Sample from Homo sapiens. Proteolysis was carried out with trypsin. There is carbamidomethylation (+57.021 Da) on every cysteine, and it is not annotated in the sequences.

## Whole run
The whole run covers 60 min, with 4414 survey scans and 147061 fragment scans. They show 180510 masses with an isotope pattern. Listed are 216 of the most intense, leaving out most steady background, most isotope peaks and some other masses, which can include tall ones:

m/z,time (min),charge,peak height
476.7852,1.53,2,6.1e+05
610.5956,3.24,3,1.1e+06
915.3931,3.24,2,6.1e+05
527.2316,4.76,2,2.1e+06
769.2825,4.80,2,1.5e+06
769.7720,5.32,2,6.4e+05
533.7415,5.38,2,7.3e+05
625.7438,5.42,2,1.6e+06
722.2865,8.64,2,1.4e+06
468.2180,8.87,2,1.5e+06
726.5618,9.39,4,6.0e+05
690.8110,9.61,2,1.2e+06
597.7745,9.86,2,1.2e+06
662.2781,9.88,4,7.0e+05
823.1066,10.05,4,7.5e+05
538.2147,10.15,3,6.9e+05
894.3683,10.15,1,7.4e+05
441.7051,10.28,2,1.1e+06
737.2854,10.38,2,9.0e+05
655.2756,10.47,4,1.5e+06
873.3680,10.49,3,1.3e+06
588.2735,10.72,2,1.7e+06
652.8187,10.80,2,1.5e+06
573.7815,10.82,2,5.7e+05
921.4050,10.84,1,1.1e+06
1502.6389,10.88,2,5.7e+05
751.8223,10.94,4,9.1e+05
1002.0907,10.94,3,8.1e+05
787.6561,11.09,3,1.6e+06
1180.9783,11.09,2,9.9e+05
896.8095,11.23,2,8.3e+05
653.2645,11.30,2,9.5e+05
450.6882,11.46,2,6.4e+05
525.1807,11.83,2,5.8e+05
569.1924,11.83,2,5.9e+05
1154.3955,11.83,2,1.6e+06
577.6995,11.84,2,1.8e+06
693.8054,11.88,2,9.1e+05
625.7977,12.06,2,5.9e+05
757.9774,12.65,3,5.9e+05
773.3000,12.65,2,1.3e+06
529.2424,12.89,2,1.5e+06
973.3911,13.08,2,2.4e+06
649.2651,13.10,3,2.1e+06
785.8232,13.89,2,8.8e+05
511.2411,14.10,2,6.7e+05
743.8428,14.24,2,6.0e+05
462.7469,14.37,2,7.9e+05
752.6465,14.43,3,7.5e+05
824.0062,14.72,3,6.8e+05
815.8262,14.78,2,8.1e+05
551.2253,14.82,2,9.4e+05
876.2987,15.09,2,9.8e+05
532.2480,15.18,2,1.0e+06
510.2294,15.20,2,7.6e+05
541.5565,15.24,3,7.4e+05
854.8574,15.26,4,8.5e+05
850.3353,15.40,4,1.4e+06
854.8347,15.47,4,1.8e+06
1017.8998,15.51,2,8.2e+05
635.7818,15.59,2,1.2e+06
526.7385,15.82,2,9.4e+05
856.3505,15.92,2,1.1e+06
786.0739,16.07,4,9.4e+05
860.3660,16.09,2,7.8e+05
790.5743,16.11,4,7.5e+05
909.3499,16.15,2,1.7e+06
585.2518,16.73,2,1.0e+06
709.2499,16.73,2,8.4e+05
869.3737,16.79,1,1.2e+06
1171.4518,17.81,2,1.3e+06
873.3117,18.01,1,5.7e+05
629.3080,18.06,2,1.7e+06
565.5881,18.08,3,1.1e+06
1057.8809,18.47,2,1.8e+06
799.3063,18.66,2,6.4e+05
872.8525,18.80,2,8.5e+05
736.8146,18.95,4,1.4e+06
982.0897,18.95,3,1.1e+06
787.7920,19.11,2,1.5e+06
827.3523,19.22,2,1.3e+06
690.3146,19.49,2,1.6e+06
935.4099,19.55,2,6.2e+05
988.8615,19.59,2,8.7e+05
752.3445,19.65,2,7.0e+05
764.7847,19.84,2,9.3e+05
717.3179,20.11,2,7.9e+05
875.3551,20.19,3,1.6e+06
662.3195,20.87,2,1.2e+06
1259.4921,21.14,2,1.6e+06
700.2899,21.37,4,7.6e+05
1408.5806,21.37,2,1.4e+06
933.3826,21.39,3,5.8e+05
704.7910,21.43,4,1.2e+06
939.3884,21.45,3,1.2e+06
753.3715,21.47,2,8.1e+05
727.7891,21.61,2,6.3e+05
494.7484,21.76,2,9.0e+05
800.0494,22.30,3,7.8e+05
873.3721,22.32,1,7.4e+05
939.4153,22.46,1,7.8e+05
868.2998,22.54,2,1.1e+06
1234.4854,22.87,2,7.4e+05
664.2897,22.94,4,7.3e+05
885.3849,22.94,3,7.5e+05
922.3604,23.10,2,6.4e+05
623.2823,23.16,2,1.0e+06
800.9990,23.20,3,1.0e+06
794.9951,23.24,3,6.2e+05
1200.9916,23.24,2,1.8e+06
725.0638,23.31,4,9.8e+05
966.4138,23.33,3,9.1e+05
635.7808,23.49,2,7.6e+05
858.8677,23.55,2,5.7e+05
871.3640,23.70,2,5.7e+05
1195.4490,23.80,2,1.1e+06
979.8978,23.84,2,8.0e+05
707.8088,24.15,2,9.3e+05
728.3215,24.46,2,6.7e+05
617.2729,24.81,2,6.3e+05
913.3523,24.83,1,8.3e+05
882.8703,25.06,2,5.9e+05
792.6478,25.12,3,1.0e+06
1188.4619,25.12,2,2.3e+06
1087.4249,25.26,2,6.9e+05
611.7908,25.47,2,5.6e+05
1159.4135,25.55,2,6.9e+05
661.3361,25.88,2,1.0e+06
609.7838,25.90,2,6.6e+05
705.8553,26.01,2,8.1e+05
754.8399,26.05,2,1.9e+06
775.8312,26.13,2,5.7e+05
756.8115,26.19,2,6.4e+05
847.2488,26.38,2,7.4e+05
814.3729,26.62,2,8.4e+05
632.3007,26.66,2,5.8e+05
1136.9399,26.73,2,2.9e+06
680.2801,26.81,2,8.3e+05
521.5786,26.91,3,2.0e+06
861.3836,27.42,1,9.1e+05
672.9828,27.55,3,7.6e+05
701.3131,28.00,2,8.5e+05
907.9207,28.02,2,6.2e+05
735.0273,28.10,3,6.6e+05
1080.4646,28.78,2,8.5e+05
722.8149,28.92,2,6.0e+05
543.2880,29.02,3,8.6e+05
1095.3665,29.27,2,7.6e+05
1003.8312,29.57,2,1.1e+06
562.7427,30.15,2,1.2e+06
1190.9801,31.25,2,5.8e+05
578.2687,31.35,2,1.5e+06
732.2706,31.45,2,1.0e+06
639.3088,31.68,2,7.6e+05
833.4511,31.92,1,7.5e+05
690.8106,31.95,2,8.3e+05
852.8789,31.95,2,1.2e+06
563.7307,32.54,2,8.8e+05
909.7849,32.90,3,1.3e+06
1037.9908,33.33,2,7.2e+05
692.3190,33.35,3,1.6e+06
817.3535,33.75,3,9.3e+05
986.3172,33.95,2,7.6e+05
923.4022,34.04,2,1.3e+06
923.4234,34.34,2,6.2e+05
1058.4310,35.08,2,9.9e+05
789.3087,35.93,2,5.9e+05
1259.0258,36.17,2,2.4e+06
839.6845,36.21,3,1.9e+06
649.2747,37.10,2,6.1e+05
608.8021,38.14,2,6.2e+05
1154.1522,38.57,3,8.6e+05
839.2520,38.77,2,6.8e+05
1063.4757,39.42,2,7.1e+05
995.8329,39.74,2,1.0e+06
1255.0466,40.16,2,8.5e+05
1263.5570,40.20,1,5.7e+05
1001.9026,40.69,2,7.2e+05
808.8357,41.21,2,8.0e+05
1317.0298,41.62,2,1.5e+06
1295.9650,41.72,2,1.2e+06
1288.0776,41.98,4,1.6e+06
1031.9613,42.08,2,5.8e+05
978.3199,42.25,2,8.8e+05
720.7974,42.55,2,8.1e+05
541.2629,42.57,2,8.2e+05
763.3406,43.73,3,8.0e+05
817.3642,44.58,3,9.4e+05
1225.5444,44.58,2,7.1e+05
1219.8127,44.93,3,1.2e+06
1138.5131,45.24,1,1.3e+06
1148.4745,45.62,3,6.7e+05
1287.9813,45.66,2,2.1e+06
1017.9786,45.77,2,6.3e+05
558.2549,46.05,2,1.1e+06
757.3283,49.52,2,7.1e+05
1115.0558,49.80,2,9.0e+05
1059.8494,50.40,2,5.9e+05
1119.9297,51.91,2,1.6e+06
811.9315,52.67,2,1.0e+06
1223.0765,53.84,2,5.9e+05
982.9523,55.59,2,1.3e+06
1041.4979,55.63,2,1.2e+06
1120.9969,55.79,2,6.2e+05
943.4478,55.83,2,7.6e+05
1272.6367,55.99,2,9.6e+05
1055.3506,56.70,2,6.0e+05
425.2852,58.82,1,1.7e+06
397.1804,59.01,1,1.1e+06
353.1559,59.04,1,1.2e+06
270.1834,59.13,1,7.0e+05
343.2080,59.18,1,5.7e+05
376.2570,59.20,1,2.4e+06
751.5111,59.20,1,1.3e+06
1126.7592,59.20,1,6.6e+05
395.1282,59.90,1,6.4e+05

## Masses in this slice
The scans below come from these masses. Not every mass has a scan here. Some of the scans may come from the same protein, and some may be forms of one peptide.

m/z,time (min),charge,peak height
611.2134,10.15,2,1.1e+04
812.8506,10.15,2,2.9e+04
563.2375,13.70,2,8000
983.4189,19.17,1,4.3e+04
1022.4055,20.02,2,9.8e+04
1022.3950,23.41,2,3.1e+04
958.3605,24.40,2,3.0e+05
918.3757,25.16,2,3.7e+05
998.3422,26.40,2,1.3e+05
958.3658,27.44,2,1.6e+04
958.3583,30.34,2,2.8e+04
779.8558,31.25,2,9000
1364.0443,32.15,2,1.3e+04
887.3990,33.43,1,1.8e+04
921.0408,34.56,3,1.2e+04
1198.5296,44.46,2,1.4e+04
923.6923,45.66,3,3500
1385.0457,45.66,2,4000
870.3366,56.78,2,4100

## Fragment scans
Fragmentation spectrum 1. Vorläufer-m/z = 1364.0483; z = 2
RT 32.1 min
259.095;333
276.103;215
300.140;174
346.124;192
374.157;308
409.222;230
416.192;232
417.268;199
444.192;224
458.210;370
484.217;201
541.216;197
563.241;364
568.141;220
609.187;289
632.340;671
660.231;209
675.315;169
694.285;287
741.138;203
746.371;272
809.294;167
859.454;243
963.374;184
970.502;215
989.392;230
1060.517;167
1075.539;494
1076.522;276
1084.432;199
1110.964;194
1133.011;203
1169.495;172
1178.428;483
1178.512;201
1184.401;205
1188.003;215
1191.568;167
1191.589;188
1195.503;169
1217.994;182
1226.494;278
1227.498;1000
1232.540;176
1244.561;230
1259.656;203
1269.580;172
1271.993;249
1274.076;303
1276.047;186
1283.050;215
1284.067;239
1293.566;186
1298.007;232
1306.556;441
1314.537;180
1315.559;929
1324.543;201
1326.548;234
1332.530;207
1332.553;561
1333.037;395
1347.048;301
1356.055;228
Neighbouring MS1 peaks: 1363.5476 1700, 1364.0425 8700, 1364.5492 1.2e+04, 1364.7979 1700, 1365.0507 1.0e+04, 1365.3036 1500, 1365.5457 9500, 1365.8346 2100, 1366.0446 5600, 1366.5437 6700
Fragment ions: nothing assigned
Proposed sequence: no peptide assigned

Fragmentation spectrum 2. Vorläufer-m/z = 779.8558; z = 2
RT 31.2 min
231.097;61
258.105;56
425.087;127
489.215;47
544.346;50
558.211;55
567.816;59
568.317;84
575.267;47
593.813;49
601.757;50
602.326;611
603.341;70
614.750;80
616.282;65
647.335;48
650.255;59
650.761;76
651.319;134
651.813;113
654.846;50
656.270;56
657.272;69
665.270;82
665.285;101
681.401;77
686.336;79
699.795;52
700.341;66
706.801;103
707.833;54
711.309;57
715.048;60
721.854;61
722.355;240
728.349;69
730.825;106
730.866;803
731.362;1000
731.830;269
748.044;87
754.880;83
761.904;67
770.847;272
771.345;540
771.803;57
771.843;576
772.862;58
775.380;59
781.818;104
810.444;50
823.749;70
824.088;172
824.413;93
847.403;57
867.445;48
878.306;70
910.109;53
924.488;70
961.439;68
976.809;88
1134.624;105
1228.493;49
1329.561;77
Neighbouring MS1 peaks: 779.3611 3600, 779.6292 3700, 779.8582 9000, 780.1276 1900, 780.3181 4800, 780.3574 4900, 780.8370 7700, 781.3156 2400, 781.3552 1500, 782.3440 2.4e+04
Fragment ions: {"y5": 544.346, "y6": 681.401, "y7": 810.444, "y8": 924.488, "y10": 1134.624, "y10++": 567.816, "y11++": 651.319, "b3": 425.087, "b7": 878.306, "b11++": 650.255, "b12++": 706.801, "y11-H3PO4++": 602.326, "prec-H3PO4++": 730.866, "prec-H2O++": 770.847, "prec-NH3++": 771.345, "b11++ isotope": 650.761, "prec-H3PO4++ isotope": 731.362, "prec-NH3++ isotope": 771.843}
Proposed sequence: CPS[Phospho]PINEHNGLIK
Conf.: 0.99
From: Fibronectin type-III domain-containing protein 3A (FNDC3A, Q9Y2H6)

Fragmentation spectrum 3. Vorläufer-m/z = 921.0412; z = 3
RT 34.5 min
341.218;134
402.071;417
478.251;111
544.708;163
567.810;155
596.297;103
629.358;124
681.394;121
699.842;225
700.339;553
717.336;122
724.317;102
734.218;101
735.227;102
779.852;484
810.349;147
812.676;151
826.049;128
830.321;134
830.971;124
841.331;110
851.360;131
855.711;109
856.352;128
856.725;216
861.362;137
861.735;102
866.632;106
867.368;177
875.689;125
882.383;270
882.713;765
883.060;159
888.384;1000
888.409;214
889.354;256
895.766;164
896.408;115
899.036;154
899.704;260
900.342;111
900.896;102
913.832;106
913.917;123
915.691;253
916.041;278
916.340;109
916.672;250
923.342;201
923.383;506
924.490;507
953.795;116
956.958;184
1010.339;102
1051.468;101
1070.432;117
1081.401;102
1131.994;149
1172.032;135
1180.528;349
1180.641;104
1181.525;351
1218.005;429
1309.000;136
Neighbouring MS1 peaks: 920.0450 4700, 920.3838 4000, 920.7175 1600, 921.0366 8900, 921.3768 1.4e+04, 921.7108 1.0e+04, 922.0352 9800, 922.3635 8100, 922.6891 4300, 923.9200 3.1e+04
Fragment ions: {"y6": 681.394, "y8": 924.490, "y10++": 567.810, "y12++": 699.842, "y13++": 779.852, "y19++": 1131.994, "y20++": 1180.528, "b3": 402.071, "y20-NH3++": 1172.032, "prec-H3PO4+++": 888.384, "prec-CH4SO+++": 899.704}
Proposed sequence: M[Oxidation]SS[Phospho]PPSS[Phospho]PQKCPS[Phospho]PINEHNGLIK
Conf.: 0.35
Lower-ranked matches: M[Oxidation]S[Phospho]SPPSS[Phospho]PQKCPS[Phospho]PINEHNGLIK 0.10; M[Oxidation]SS[Phospho]PPS[Phospho]SPQKCPS[Phospho]PINEHNGLIK 0.10
Too few site-determining ions to place the modification firmly.
From: Fibronectin type-III domain-containing protein 3A (FNDC3A, Q9Y2H6), if the peptide is right

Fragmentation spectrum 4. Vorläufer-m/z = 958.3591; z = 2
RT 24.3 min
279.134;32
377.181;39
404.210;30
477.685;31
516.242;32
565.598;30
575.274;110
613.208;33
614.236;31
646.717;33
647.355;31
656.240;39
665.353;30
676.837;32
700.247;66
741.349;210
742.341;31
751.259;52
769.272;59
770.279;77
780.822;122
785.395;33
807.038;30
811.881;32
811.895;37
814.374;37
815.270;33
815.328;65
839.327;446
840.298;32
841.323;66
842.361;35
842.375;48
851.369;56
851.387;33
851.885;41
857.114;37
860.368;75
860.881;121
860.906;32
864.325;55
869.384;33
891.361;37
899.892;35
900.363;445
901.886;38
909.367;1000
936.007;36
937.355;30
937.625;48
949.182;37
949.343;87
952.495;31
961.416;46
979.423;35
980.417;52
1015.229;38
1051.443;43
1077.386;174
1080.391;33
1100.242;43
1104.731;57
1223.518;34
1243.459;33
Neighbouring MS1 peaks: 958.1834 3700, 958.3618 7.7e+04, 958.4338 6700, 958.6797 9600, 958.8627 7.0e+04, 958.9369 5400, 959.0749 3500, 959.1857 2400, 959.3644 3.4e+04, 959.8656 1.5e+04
Fragment ions: {"y3": 377.181, "y5": 575.274, "y7": 839.327, "y14++": 864.325, "b4": 404.210, "b6": 700.247, "b9": 1077.386, "b13++": 770.279, "y7-H3PO4": 741.349, "y9-H2O++": 516.242, "y14-H3PO4++": 815.328, "b7-H3PO4": 769.272, "b9-H3PO4": 979.423, "b11-H3PO4": 1243.459, "prec-H3PO4++": 909.367, "prec-H2O++": 949.343}
Proposed sequence: TSSKES[Phospho]S[Phospho]PIPS[Phospho]PTSDR
Conf.: 0.55
Lower-ranked matches: TSS[Phospho]KESS[Phospho]PIPS[Phospho]PTSDR 0.15
Too few site-determining ions to place the modification firmly.
From: Spectrin beta chain, non-erythrocytic 1 (SPTBN1, Q01082), if the peptide is right

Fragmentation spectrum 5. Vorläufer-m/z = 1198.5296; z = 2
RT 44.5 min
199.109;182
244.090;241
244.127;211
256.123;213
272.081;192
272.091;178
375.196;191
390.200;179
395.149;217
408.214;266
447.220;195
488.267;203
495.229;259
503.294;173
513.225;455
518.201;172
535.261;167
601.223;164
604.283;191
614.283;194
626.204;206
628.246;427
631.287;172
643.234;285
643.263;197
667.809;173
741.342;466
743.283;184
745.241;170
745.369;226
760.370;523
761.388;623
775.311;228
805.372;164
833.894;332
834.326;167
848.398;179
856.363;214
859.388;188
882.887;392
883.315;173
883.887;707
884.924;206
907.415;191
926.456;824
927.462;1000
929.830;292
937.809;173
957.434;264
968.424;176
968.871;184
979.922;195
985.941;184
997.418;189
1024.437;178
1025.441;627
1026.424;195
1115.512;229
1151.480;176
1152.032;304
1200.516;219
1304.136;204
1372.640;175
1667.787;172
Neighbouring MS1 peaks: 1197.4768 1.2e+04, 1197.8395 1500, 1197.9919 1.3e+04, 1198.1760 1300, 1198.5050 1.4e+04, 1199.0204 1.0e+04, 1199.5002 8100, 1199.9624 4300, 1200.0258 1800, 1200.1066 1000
Fragment ions: nothing assigned
Proposed sequence: unknown

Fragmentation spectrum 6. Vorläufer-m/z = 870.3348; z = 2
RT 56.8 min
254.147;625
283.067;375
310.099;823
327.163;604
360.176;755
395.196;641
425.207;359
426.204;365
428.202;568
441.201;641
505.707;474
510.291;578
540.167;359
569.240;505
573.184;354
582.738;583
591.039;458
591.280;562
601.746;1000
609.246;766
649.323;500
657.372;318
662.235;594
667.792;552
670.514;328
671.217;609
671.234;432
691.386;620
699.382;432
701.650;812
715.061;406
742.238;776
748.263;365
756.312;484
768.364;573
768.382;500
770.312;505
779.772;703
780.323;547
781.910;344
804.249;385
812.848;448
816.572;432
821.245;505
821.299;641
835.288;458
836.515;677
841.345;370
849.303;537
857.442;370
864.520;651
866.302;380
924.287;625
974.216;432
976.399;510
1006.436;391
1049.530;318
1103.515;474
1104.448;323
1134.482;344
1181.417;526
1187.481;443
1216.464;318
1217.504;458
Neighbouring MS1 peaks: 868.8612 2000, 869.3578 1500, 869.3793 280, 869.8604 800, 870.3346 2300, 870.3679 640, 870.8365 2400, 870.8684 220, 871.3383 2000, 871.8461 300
Fragment ions: {"y2": 283.067, "y4": 540.167, "y5": 671.217, "b4": 425.207, "b7": 768.382, "y11-H3PO4": 1217.504, "b6-H2O": 649.323}
Proposed sequence: [Gln->pyro-Glu]-QLAELETEDGMQES[Phospho]P
Conf.: 0.90
From: Myotubularin-related protein 9 (MTMR9, Q96QG7)

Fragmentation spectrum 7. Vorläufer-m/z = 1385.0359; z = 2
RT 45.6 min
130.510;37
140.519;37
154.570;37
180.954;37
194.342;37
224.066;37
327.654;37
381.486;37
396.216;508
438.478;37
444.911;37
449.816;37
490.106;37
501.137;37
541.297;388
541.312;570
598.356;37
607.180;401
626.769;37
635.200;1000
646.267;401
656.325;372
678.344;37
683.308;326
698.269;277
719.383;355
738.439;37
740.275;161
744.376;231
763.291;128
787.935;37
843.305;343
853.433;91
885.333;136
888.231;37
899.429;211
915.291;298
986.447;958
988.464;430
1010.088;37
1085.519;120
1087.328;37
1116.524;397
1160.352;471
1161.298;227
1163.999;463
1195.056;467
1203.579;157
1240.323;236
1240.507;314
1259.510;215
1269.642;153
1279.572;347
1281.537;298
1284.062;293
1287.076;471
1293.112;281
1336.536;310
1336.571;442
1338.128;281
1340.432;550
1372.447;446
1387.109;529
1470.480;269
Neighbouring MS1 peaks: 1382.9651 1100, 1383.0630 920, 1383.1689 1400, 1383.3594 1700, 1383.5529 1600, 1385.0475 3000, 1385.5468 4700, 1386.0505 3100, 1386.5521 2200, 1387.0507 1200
Fragment ions: {"y5": 541.312, "y6": 656.325, "y8": 899.429, "y9": 986.447, "y10": 1085.519, "b12": 1470.480, "b6-H3PO4": 635.200, "b7-H3PO4": 763.291, "b10-H3PO4": 1160.352, "b10-H2O": 1240.323}
Proposed sequence: YDS[Phospho]DGDKS[Phospho]DDLVVDVSNEDPATPR
Conf.: 0.90
From: Transducin-like enhancer protein 3 (TLE3, Q04726)

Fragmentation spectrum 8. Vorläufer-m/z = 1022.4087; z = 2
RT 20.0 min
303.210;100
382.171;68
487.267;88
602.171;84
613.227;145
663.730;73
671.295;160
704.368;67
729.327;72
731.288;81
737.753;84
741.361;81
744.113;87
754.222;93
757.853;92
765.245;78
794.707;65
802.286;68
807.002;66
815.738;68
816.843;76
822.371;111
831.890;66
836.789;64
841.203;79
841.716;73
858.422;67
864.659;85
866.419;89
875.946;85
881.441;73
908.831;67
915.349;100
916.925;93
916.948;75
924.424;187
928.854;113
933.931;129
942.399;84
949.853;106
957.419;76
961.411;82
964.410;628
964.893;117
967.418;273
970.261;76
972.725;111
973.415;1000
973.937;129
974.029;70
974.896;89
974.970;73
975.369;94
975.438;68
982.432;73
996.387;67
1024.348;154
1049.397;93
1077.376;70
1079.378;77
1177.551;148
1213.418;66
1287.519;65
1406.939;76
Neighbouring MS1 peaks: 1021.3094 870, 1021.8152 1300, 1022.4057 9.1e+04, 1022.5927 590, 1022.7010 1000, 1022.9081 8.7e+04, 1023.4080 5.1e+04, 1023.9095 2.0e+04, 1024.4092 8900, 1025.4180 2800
Fragment ions: nothing assigned
Proposed sequence: unidentified

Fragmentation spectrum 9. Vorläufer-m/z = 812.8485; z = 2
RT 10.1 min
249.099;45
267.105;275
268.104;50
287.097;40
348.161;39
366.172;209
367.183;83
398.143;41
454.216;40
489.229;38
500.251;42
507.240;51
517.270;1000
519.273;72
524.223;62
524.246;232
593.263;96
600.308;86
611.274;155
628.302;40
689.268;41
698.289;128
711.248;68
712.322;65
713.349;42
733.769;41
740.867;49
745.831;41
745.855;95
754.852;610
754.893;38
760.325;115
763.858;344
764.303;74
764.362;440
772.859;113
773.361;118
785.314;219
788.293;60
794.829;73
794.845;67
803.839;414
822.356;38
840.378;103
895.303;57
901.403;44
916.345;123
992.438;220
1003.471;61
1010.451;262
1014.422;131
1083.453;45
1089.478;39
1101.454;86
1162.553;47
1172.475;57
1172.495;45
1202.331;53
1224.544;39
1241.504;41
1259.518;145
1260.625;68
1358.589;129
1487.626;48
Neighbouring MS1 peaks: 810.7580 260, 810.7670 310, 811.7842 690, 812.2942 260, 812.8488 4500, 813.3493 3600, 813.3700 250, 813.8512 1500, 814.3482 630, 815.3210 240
Fragment ions: {"y5": 517.270, "y6": 698.289, "y7": 785.314, "y9": 1014.422, "y10": 1101.454, "y11": 1172.495, "y12": 1259.518, "y13": 1358.589, "y14": 1487.626, "b2": 267.105, "b3": 366.172, "b5": 524.246, "b6": 611.274, "b7": 712.322, "b8": 840.378, "y5-NH3": 500.251, "y6-H3PO4": 600.308, "y10-H3PO4": 1003.471, "y10-H2O": 1083.453, "y12-H2O": 1241.504, "y13-H3PO4": 1260.625, "b2-H2O": 249.099, "b3-H2O": 348.161, "b6-H2O": 593.263, "b8-H2O": 822.356, "b10-H3PO4": 1010.451, "prec-H3PO4++": 763.858, "prec-H2O++": 803.839, "prec-H3PO4++ isotope": 764.362}
Proposed sequence: HEVSASTQST[Phospho]PASSR
Conf.: 0.95
From: Spectrin beta chain, non-erythrocytic 1 (SPTBN1, Q01082)

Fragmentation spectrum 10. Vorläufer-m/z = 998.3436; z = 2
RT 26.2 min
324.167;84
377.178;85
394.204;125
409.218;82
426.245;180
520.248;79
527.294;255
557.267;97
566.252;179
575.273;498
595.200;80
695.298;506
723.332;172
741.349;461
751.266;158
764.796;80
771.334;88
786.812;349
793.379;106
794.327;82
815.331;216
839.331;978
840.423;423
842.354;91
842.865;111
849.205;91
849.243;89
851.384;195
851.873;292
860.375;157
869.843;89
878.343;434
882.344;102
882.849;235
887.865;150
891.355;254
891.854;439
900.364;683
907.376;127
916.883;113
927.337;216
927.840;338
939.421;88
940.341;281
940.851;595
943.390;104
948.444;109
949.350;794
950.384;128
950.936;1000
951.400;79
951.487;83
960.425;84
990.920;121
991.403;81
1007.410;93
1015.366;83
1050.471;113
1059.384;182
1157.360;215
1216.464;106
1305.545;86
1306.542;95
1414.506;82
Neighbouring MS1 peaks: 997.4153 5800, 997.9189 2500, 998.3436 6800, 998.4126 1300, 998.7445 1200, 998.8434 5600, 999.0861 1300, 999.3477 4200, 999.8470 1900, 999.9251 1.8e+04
Fragment ions: {"y3": 377.178, "y5": 575.273, "y7": 839.331, "y10": 1216.464, "b9": 1157.360, "y5-H2O": 557.267, "y7-H3PO4": 741.349, "y9-H3PO4": 951.487, "y14-H3PO4++": 815.331, "b7-H3PO4": 849.243, "b9-H3PO4": 1059.384, "prec-H3PO4++": 949.350}
Proposed sequence: TS[Phospho]SKES[Phospho]S[Phospho]PIPS[Phospho]PTSDR
Conf.: 0.45
Lower-ranked matches: T[Phospho]SSKES[Phospho]S[Phospho]PIPS[Phospho]PTSDR 0.15; TSS[Phospho]KES[Phospho]S[Phospho]PIPS[Phospho]PTSDR 0.10
Too few site-determining ions to place the modification firmly.
From: Spectrin beta chain, non-erythrocytic 1 (SPTBN1, Q01082), if the peptide is right

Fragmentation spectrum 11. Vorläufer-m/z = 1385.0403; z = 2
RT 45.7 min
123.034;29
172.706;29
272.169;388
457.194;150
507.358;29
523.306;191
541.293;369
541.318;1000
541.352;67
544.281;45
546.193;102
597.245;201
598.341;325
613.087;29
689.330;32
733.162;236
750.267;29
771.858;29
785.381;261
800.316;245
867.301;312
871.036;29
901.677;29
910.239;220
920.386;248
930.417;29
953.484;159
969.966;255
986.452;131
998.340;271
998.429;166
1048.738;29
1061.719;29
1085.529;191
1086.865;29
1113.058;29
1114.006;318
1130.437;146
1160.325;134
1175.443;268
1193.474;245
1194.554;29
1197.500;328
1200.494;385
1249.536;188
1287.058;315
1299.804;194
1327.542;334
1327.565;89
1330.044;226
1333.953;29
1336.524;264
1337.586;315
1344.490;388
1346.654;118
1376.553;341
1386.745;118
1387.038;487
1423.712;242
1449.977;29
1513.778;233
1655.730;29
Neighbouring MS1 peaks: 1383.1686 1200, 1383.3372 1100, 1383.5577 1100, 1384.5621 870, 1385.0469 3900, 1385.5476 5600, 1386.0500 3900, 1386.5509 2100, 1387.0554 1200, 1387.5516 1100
Same precursor as scan 7 and at about the same time. The peaks in common include scan 7's y5, y9 and y10.
Fragment ions: {"y2": 272.169, "y5": 541.318, "y7": 785.381, "y9": 986.452, "y10": 1085.529, "b6": 733.162, "y5-H2O": 523.306, "y18-H3PO4++": 969.966, "b10-H3PO4": 1160.325, "b22-H3PO4++": 1200.494, "prec-NH3++": 1376.553}
Proposed sequence: YDS[Phospho]DGDKS[Phospho]DDLVVDVSNEDPATPR
Conf.: 0.85
From: Transducin-like enhancer protein 3 (TLE3, Q04726)

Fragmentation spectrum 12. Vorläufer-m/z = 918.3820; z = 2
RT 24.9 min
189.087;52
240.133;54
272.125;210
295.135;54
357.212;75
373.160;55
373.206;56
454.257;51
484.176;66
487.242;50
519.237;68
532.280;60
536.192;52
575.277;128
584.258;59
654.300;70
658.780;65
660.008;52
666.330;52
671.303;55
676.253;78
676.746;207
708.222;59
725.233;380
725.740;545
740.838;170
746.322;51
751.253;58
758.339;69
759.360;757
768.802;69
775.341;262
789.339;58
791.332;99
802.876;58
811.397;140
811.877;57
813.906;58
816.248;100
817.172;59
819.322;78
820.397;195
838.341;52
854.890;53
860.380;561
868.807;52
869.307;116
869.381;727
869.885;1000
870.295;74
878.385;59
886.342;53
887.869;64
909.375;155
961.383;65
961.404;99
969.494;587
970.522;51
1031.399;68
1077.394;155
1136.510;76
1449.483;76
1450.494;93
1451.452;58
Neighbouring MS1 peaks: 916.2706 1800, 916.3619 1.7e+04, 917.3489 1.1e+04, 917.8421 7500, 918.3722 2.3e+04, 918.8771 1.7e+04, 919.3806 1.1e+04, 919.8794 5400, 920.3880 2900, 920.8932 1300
Fragment ions: {"y5": 575.277, "y7": 759.360, "y9": 969.494, "y10": 1136.510, "y13++": 740.838, "b2": 189.087, "b4": 484.176, "b9": 1077.394, "y14-H3PO4++": 775.341, "prec-H3PO4++": 869.381, "prec-H2O++": 909.375, "prec-H3PO4++ isotope": 869.885}
Proposed sequence: TSS[Phospho]KESS[Phospho]PIPSPTSDR
Conf.: 0.60
Lower-ranked matches: TSS[Phospho]KES[Phospho]SPIPSPTSDR 0.20; TSSKES[Phospho]S[Phospho]PIPSPTSDR 0.05
Too few site-determining ions to place the modification firmly.
From: Spectrin beta chain, non-erythrocytic 1 (SPTBN1, Q01082)

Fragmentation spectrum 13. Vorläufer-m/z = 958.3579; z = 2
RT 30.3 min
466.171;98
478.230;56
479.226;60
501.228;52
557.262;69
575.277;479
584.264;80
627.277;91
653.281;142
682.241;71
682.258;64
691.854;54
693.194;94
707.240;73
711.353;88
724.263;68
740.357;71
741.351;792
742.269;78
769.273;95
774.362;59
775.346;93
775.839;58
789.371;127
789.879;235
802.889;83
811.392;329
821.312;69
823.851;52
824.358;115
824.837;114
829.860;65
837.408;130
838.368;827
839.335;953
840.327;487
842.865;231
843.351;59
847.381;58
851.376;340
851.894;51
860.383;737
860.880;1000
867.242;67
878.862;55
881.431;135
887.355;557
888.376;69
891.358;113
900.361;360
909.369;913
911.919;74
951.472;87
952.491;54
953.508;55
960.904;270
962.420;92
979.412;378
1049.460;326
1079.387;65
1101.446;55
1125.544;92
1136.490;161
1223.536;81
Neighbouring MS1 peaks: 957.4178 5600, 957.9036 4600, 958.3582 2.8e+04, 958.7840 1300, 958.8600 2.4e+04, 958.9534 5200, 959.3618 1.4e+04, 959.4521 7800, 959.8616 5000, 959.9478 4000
Fragment ions: {"y4": 478.230, "y5": 575.277, "y6": 742.269, "y7": 839.335, "y9": 1049.460, "y10": 1136.490, "y11": 1223.536, "b5": 693.194, "b7": 867.242, "y5-H2O": 557.262, "y6-H2O": 724.263, "y7-H3PO4": 741.351, "y7-H2O": 821.312, "y9-H3PO4": 951.472, "y11-H3PO4": 1125.544, "y13-H3PO4++": 691.854, "y14-H3PO4++": 775.346, "b4-H3PO4": 466.171, "b6-H3PO4": 682.241, "b7-H3PO4": 769.273, "b9-H3PO4": 979.412, "prec-H3PO4++": 909.369}
Proposed sequence: T[Phospho]SS[Phospho]KESSPIPS[Phospho]PTSDR
Conf.: 0.40
Lower-ranked matches: TS[Phospho]S[Phospho]KESSPIPS[Phospho]PTSDR 0.40; T[Phospho]S[Phospho]SKESSPIPS[Phospho]PTSDR 0.05
Too few site-determining ions to place the modification firmly.
From: Spectrin beta chain, non-erythrocytic 1 (SPTBN1, Q01082)

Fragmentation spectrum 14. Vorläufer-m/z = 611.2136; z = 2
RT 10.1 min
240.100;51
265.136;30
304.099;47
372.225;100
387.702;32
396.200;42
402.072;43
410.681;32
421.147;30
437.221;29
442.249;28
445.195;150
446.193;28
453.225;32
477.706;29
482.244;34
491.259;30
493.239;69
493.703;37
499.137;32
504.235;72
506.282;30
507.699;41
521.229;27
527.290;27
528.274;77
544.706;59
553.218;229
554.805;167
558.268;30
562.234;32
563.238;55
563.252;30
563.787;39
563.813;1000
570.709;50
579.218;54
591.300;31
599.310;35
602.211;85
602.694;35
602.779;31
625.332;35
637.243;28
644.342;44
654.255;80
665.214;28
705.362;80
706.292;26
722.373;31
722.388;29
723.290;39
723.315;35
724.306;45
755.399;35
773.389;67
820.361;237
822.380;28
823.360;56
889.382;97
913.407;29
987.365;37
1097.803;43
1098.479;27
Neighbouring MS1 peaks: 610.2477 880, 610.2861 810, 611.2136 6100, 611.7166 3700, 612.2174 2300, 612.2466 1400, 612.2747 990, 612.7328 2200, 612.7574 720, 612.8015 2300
Fragment ions: {"y3": 372.225, "y6": 723.315, "y7": 820.361, "y7++": 410.681, "y8": 987.365, "b3": 402.072, "y5-H3PO4": 528.274, "y6-H3PO4": 625.332, "y6-NH3": 706.292, "y7-H3PO4": 722.388, "y8-H3PO4": 889.382, "y8-H3PO4++": 445.195, "b3-H3PO4": 304.099, "prec-H3PO4++": 562.234, "prec-CH4SO++": 579.218, "prec-H2O++": 602.211, "prec-NH3++": 602.694}
Proposed sequence: M[Oxidation]SS[Phospho]PPSS[Phospho]PQK
Conf.: 0.80
Lower-ranked matches: M[Oxidation]SS[Phospho]PPS[Phospho]SPQK 0.15
Too few site-determining ions to place the modification firmly.
From: Fibronectin type-III domain-containing protein 3A (FNDC3A, Q9Y2H6)

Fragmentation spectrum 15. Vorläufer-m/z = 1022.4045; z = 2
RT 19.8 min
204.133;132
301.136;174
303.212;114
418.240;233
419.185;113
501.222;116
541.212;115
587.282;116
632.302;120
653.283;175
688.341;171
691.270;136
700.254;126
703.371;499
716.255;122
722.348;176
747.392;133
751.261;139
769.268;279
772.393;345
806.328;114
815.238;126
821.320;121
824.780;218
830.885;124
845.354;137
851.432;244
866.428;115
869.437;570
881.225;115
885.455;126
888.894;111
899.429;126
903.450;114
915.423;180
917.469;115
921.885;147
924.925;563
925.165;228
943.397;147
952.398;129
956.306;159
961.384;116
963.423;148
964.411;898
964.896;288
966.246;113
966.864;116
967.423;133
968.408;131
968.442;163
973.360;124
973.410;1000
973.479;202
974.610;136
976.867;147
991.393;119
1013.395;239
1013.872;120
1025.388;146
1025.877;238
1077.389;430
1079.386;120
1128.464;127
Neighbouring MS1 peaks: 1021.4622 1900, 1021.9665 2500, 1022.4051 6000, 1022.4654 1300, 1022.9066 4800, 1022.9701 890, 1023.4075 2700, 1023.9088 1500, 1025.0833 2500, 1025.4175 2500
Fragment ions: {"y2": 303.212, "y3": 418.240, "y6": 703.371, "y8": 967.423, "b6": 700.254, "b9": 1077.389, "y7-H3PO4": 772.393, "b7-H3PO4": 769.268, "prec-H3PO4++": 973.410, "prec-H2O++": 1013.395}
Proposed sequence: T[Phospho]SSKESS[Phospho]PIPS[Phospho]PTSDRK
Conf.: 0.30
Lower-ranked matches: TSSKES[Phospho]S[Phospho]PIPS[Phospho]PTSDRK 0.15; TSS[Phospho]KESS[Phospho]PIPS[Phospho]PTSDRK 0.10; TS[Phospho]SKESS[Phospho]PIPS[Phospho]PTSDRK 0.05
Too few site-determining ions to place the modification firmly.
From: Spectrin beta chain, non-erythrocytic 1 (SPTBN1, Q01082), if the peptide is right

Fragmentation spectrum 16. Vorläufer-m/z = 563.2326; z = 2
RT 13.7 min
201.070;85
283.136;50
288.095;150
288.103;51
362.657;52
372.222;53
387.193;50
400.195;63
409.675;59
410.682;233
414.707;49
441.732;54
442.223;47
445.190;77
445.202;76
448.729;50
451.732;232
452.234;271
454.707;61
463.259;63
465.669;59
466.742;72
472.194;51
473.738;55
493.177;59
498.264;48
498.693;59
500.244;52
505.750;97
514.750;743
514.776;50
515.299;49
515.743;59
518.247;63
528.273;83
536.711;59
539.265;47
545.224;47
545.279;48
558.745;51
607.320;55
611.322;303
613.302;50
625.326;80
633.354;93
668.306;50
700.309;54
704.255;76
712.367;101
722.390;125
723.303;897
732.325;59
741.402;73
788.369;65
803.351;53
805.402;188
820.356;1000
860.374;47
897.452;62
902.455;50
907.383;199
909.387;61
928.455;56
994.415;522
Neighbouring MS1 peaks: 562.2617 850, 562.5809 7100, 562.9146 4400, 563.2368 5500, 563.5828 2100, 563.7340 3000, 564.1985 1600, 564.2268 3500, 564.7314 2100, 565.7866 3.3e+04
Fragment ions: {"y3": 372.222, "y6": 723.303, "y7": 820.356, "y7++": 410.682, "y8": 907.383, "y9": 994.415, "y5-H3PO4": 528.273, "y6-H3PO4": 625.326, "y8-H2O++": 445.190, "y9-H3PO4++": 448.729, "b2-H2O": 201.070, "b3-H2O": 288.103}
Proposed sequence: MSSPPSS[Phospho]PQK
Conf.: 0.85
Lower-ranked matches: MSSPPS[Phospho]SPQK 0.15
Too few site-determining ions to place the modification firmly.
From: Fibronectin type-III domain-containing protein 3A (FNDC3A, Q9Y2H6)

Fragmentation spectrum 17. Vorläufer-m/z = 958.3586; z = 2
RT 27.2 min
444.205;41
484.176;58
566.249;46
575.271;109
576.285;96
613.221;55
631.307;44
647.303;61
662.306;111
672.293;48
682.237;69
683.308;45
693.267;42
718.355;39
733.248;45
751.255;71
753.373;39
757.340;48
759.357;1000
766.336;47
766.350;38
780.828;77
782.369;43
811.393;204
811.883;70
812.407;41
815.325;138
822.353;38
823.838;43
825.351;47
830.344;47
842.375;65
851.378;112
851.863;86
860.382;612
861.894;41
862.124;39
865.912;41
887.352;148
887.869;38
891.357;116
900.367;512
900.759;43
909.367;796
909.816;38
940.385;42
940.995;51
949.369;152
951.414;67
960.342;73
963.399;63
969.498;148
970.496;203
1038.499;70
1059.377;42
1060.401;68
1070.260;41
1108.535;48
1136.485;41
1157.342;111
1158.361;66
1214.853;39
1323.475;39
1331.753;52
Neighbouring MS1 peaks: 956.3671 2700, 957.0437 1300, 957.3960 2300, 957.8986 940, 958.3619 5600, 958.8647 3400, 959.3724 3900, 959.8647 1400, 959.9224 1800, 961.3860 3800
Fragment ions: {"y5": 575.271, "y6": 662.306, "y7": 759.357, "y9": 969.498, "y10": 1136.485, "y13++": 780.828, "b4": 484.176, "b5": 613.221, "b9": 1157.342, "y10-H3PO4": 1038.499, "y14-H3PO4++": 815.325, "b6-H3PO4": 682.237, "b9-H3PO4": 1059.377, "prec-H3PO4++": 909.367, "prec-H2O++": 949.369}
Proposed sequence: TSS[Phospho]KES[Phospho]S[Phospho]PIPSPTSDR
Conf.: 0.90
Lower-ranked matches: TS[Phospho]SKES[Phospho]S[Phospho]PIPSPTSDR 0.05
Too few site-determining ions to place the modification firmly.
From: Spectrin beta chain, non-erythrocytic 1 (SPTBN1, Q01082)

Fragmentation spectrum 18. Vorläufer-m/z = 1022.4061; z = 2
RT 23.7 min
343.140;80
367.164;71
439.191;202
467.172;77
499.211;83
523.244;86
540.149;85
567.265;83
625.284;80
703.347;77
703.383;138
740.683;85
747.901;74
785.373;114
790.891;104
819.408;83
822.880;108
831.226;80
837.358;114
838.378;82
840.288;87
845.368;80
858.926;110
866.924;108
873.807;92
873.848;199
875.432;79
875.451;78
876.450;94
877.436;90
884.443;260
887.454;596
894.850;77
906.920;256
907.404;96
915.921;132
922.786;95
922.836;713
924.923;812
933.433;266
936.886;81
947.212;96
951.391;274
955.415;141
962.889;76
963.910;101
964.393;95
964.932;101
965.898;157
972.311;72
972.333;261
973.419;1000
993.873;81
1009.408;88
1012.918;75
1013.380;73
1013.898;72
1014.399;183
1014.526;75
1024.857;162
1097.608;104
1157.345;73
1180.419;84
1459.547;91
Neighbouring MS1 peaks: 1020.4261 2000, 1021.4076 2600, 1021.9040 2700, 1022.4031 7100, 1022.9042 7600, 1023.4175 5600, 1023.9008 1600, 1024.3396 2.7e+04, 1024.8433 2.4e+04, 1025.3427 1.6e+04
Fragment ions: nothing assigned
Proposed sequence: no reliable match

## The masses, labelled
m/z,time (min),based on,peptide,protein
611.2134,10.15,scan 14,M[Oxidation]SS[Phospho]PPSS[Phospho]PQK (site uncertain),FNDC3A
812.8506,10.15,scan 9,HEVSASTQST[Phospho]PASSR,SPTBN1
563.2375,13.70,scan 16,MSSPPSS[Phospho]PQK (site uncertain),FNDC3A
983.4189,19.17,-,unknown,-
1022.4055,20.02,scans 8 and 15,T[Phospho]SSKESS[Phospho]PIPS[Phospho]PTSDRK (only a guess),"SPTBN1, if the peptide is right"
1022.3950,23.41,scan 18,unknown,-
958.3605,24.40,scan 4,TSSKES[Phospho]S[Phospho]PIPS[Phospho]PTSDR (uncertain),"SPTBN1, if the peptide is right"
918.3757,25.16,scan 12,TSS[Phospho]KESS[Phospho]PIPSPTSDR (site uncertain),SPTBN1
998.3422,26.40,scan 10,TS[Phospho]SKES[Phospho]S[Phospho]PIPS[Phospho]PTSDR (only a guess),"SPTBN1, if the peptide is right"
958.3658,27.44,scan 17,TSS[Phospho]KES[Phospho]S[Phospho]PIPSPTSDR (site uncertain),SPTBN1
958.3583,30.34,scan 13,T[Phospho]SS[Phospho]KESSPIPS[Phospho]PTSDR (site uncertain),SPTBN1
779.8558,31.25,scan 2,CPS[Phospho]PINEHNGLIK,FNDC3A
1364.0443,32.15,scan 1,unknown,-
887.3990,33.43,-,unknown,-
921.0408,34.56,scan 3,M[Oxidation]SS[Phospho]PPSS[Phospho]PQKCPS[Phospho]PINEHNGLIK (only a guess),"FNDC3A, if the peptide is right"
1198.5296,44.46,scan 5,unknown,-
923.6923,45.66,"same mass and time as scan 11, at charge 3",YDS[Phospho]DGDKS[Phospho]DDLVVDVSNEDPATPR,TLE3
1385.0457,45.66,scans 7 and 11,YDS[Phospho]DGDKS[Phospho]DDLVVDVSNEDPATPR,TLE3
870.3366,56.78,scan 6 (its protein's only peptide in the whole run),[Gln->pyro-Glu]-QLAELETEDGMQES[Phospho]P,MTMR9 (rests on one peptide)

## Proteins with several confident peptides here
- Scans 2, 14 and 16: 2 peptides of Fibronectin type-III domain-containing protein 3A (FNDC3A, Q9Y2H6). These scans cover residues 201-223 of its 1198 residues. Scan 3 may belong here too.
- Scans 9, 12, 13 and 17: 2 peptides of Spectrin beta chain, non-erythrocytic 1 (SPTBN1, Q01082). These scans cover residues 2159-2174 and 2311-2325 of its 2364 residues. Scans 4, 10 and 15 may belong here too.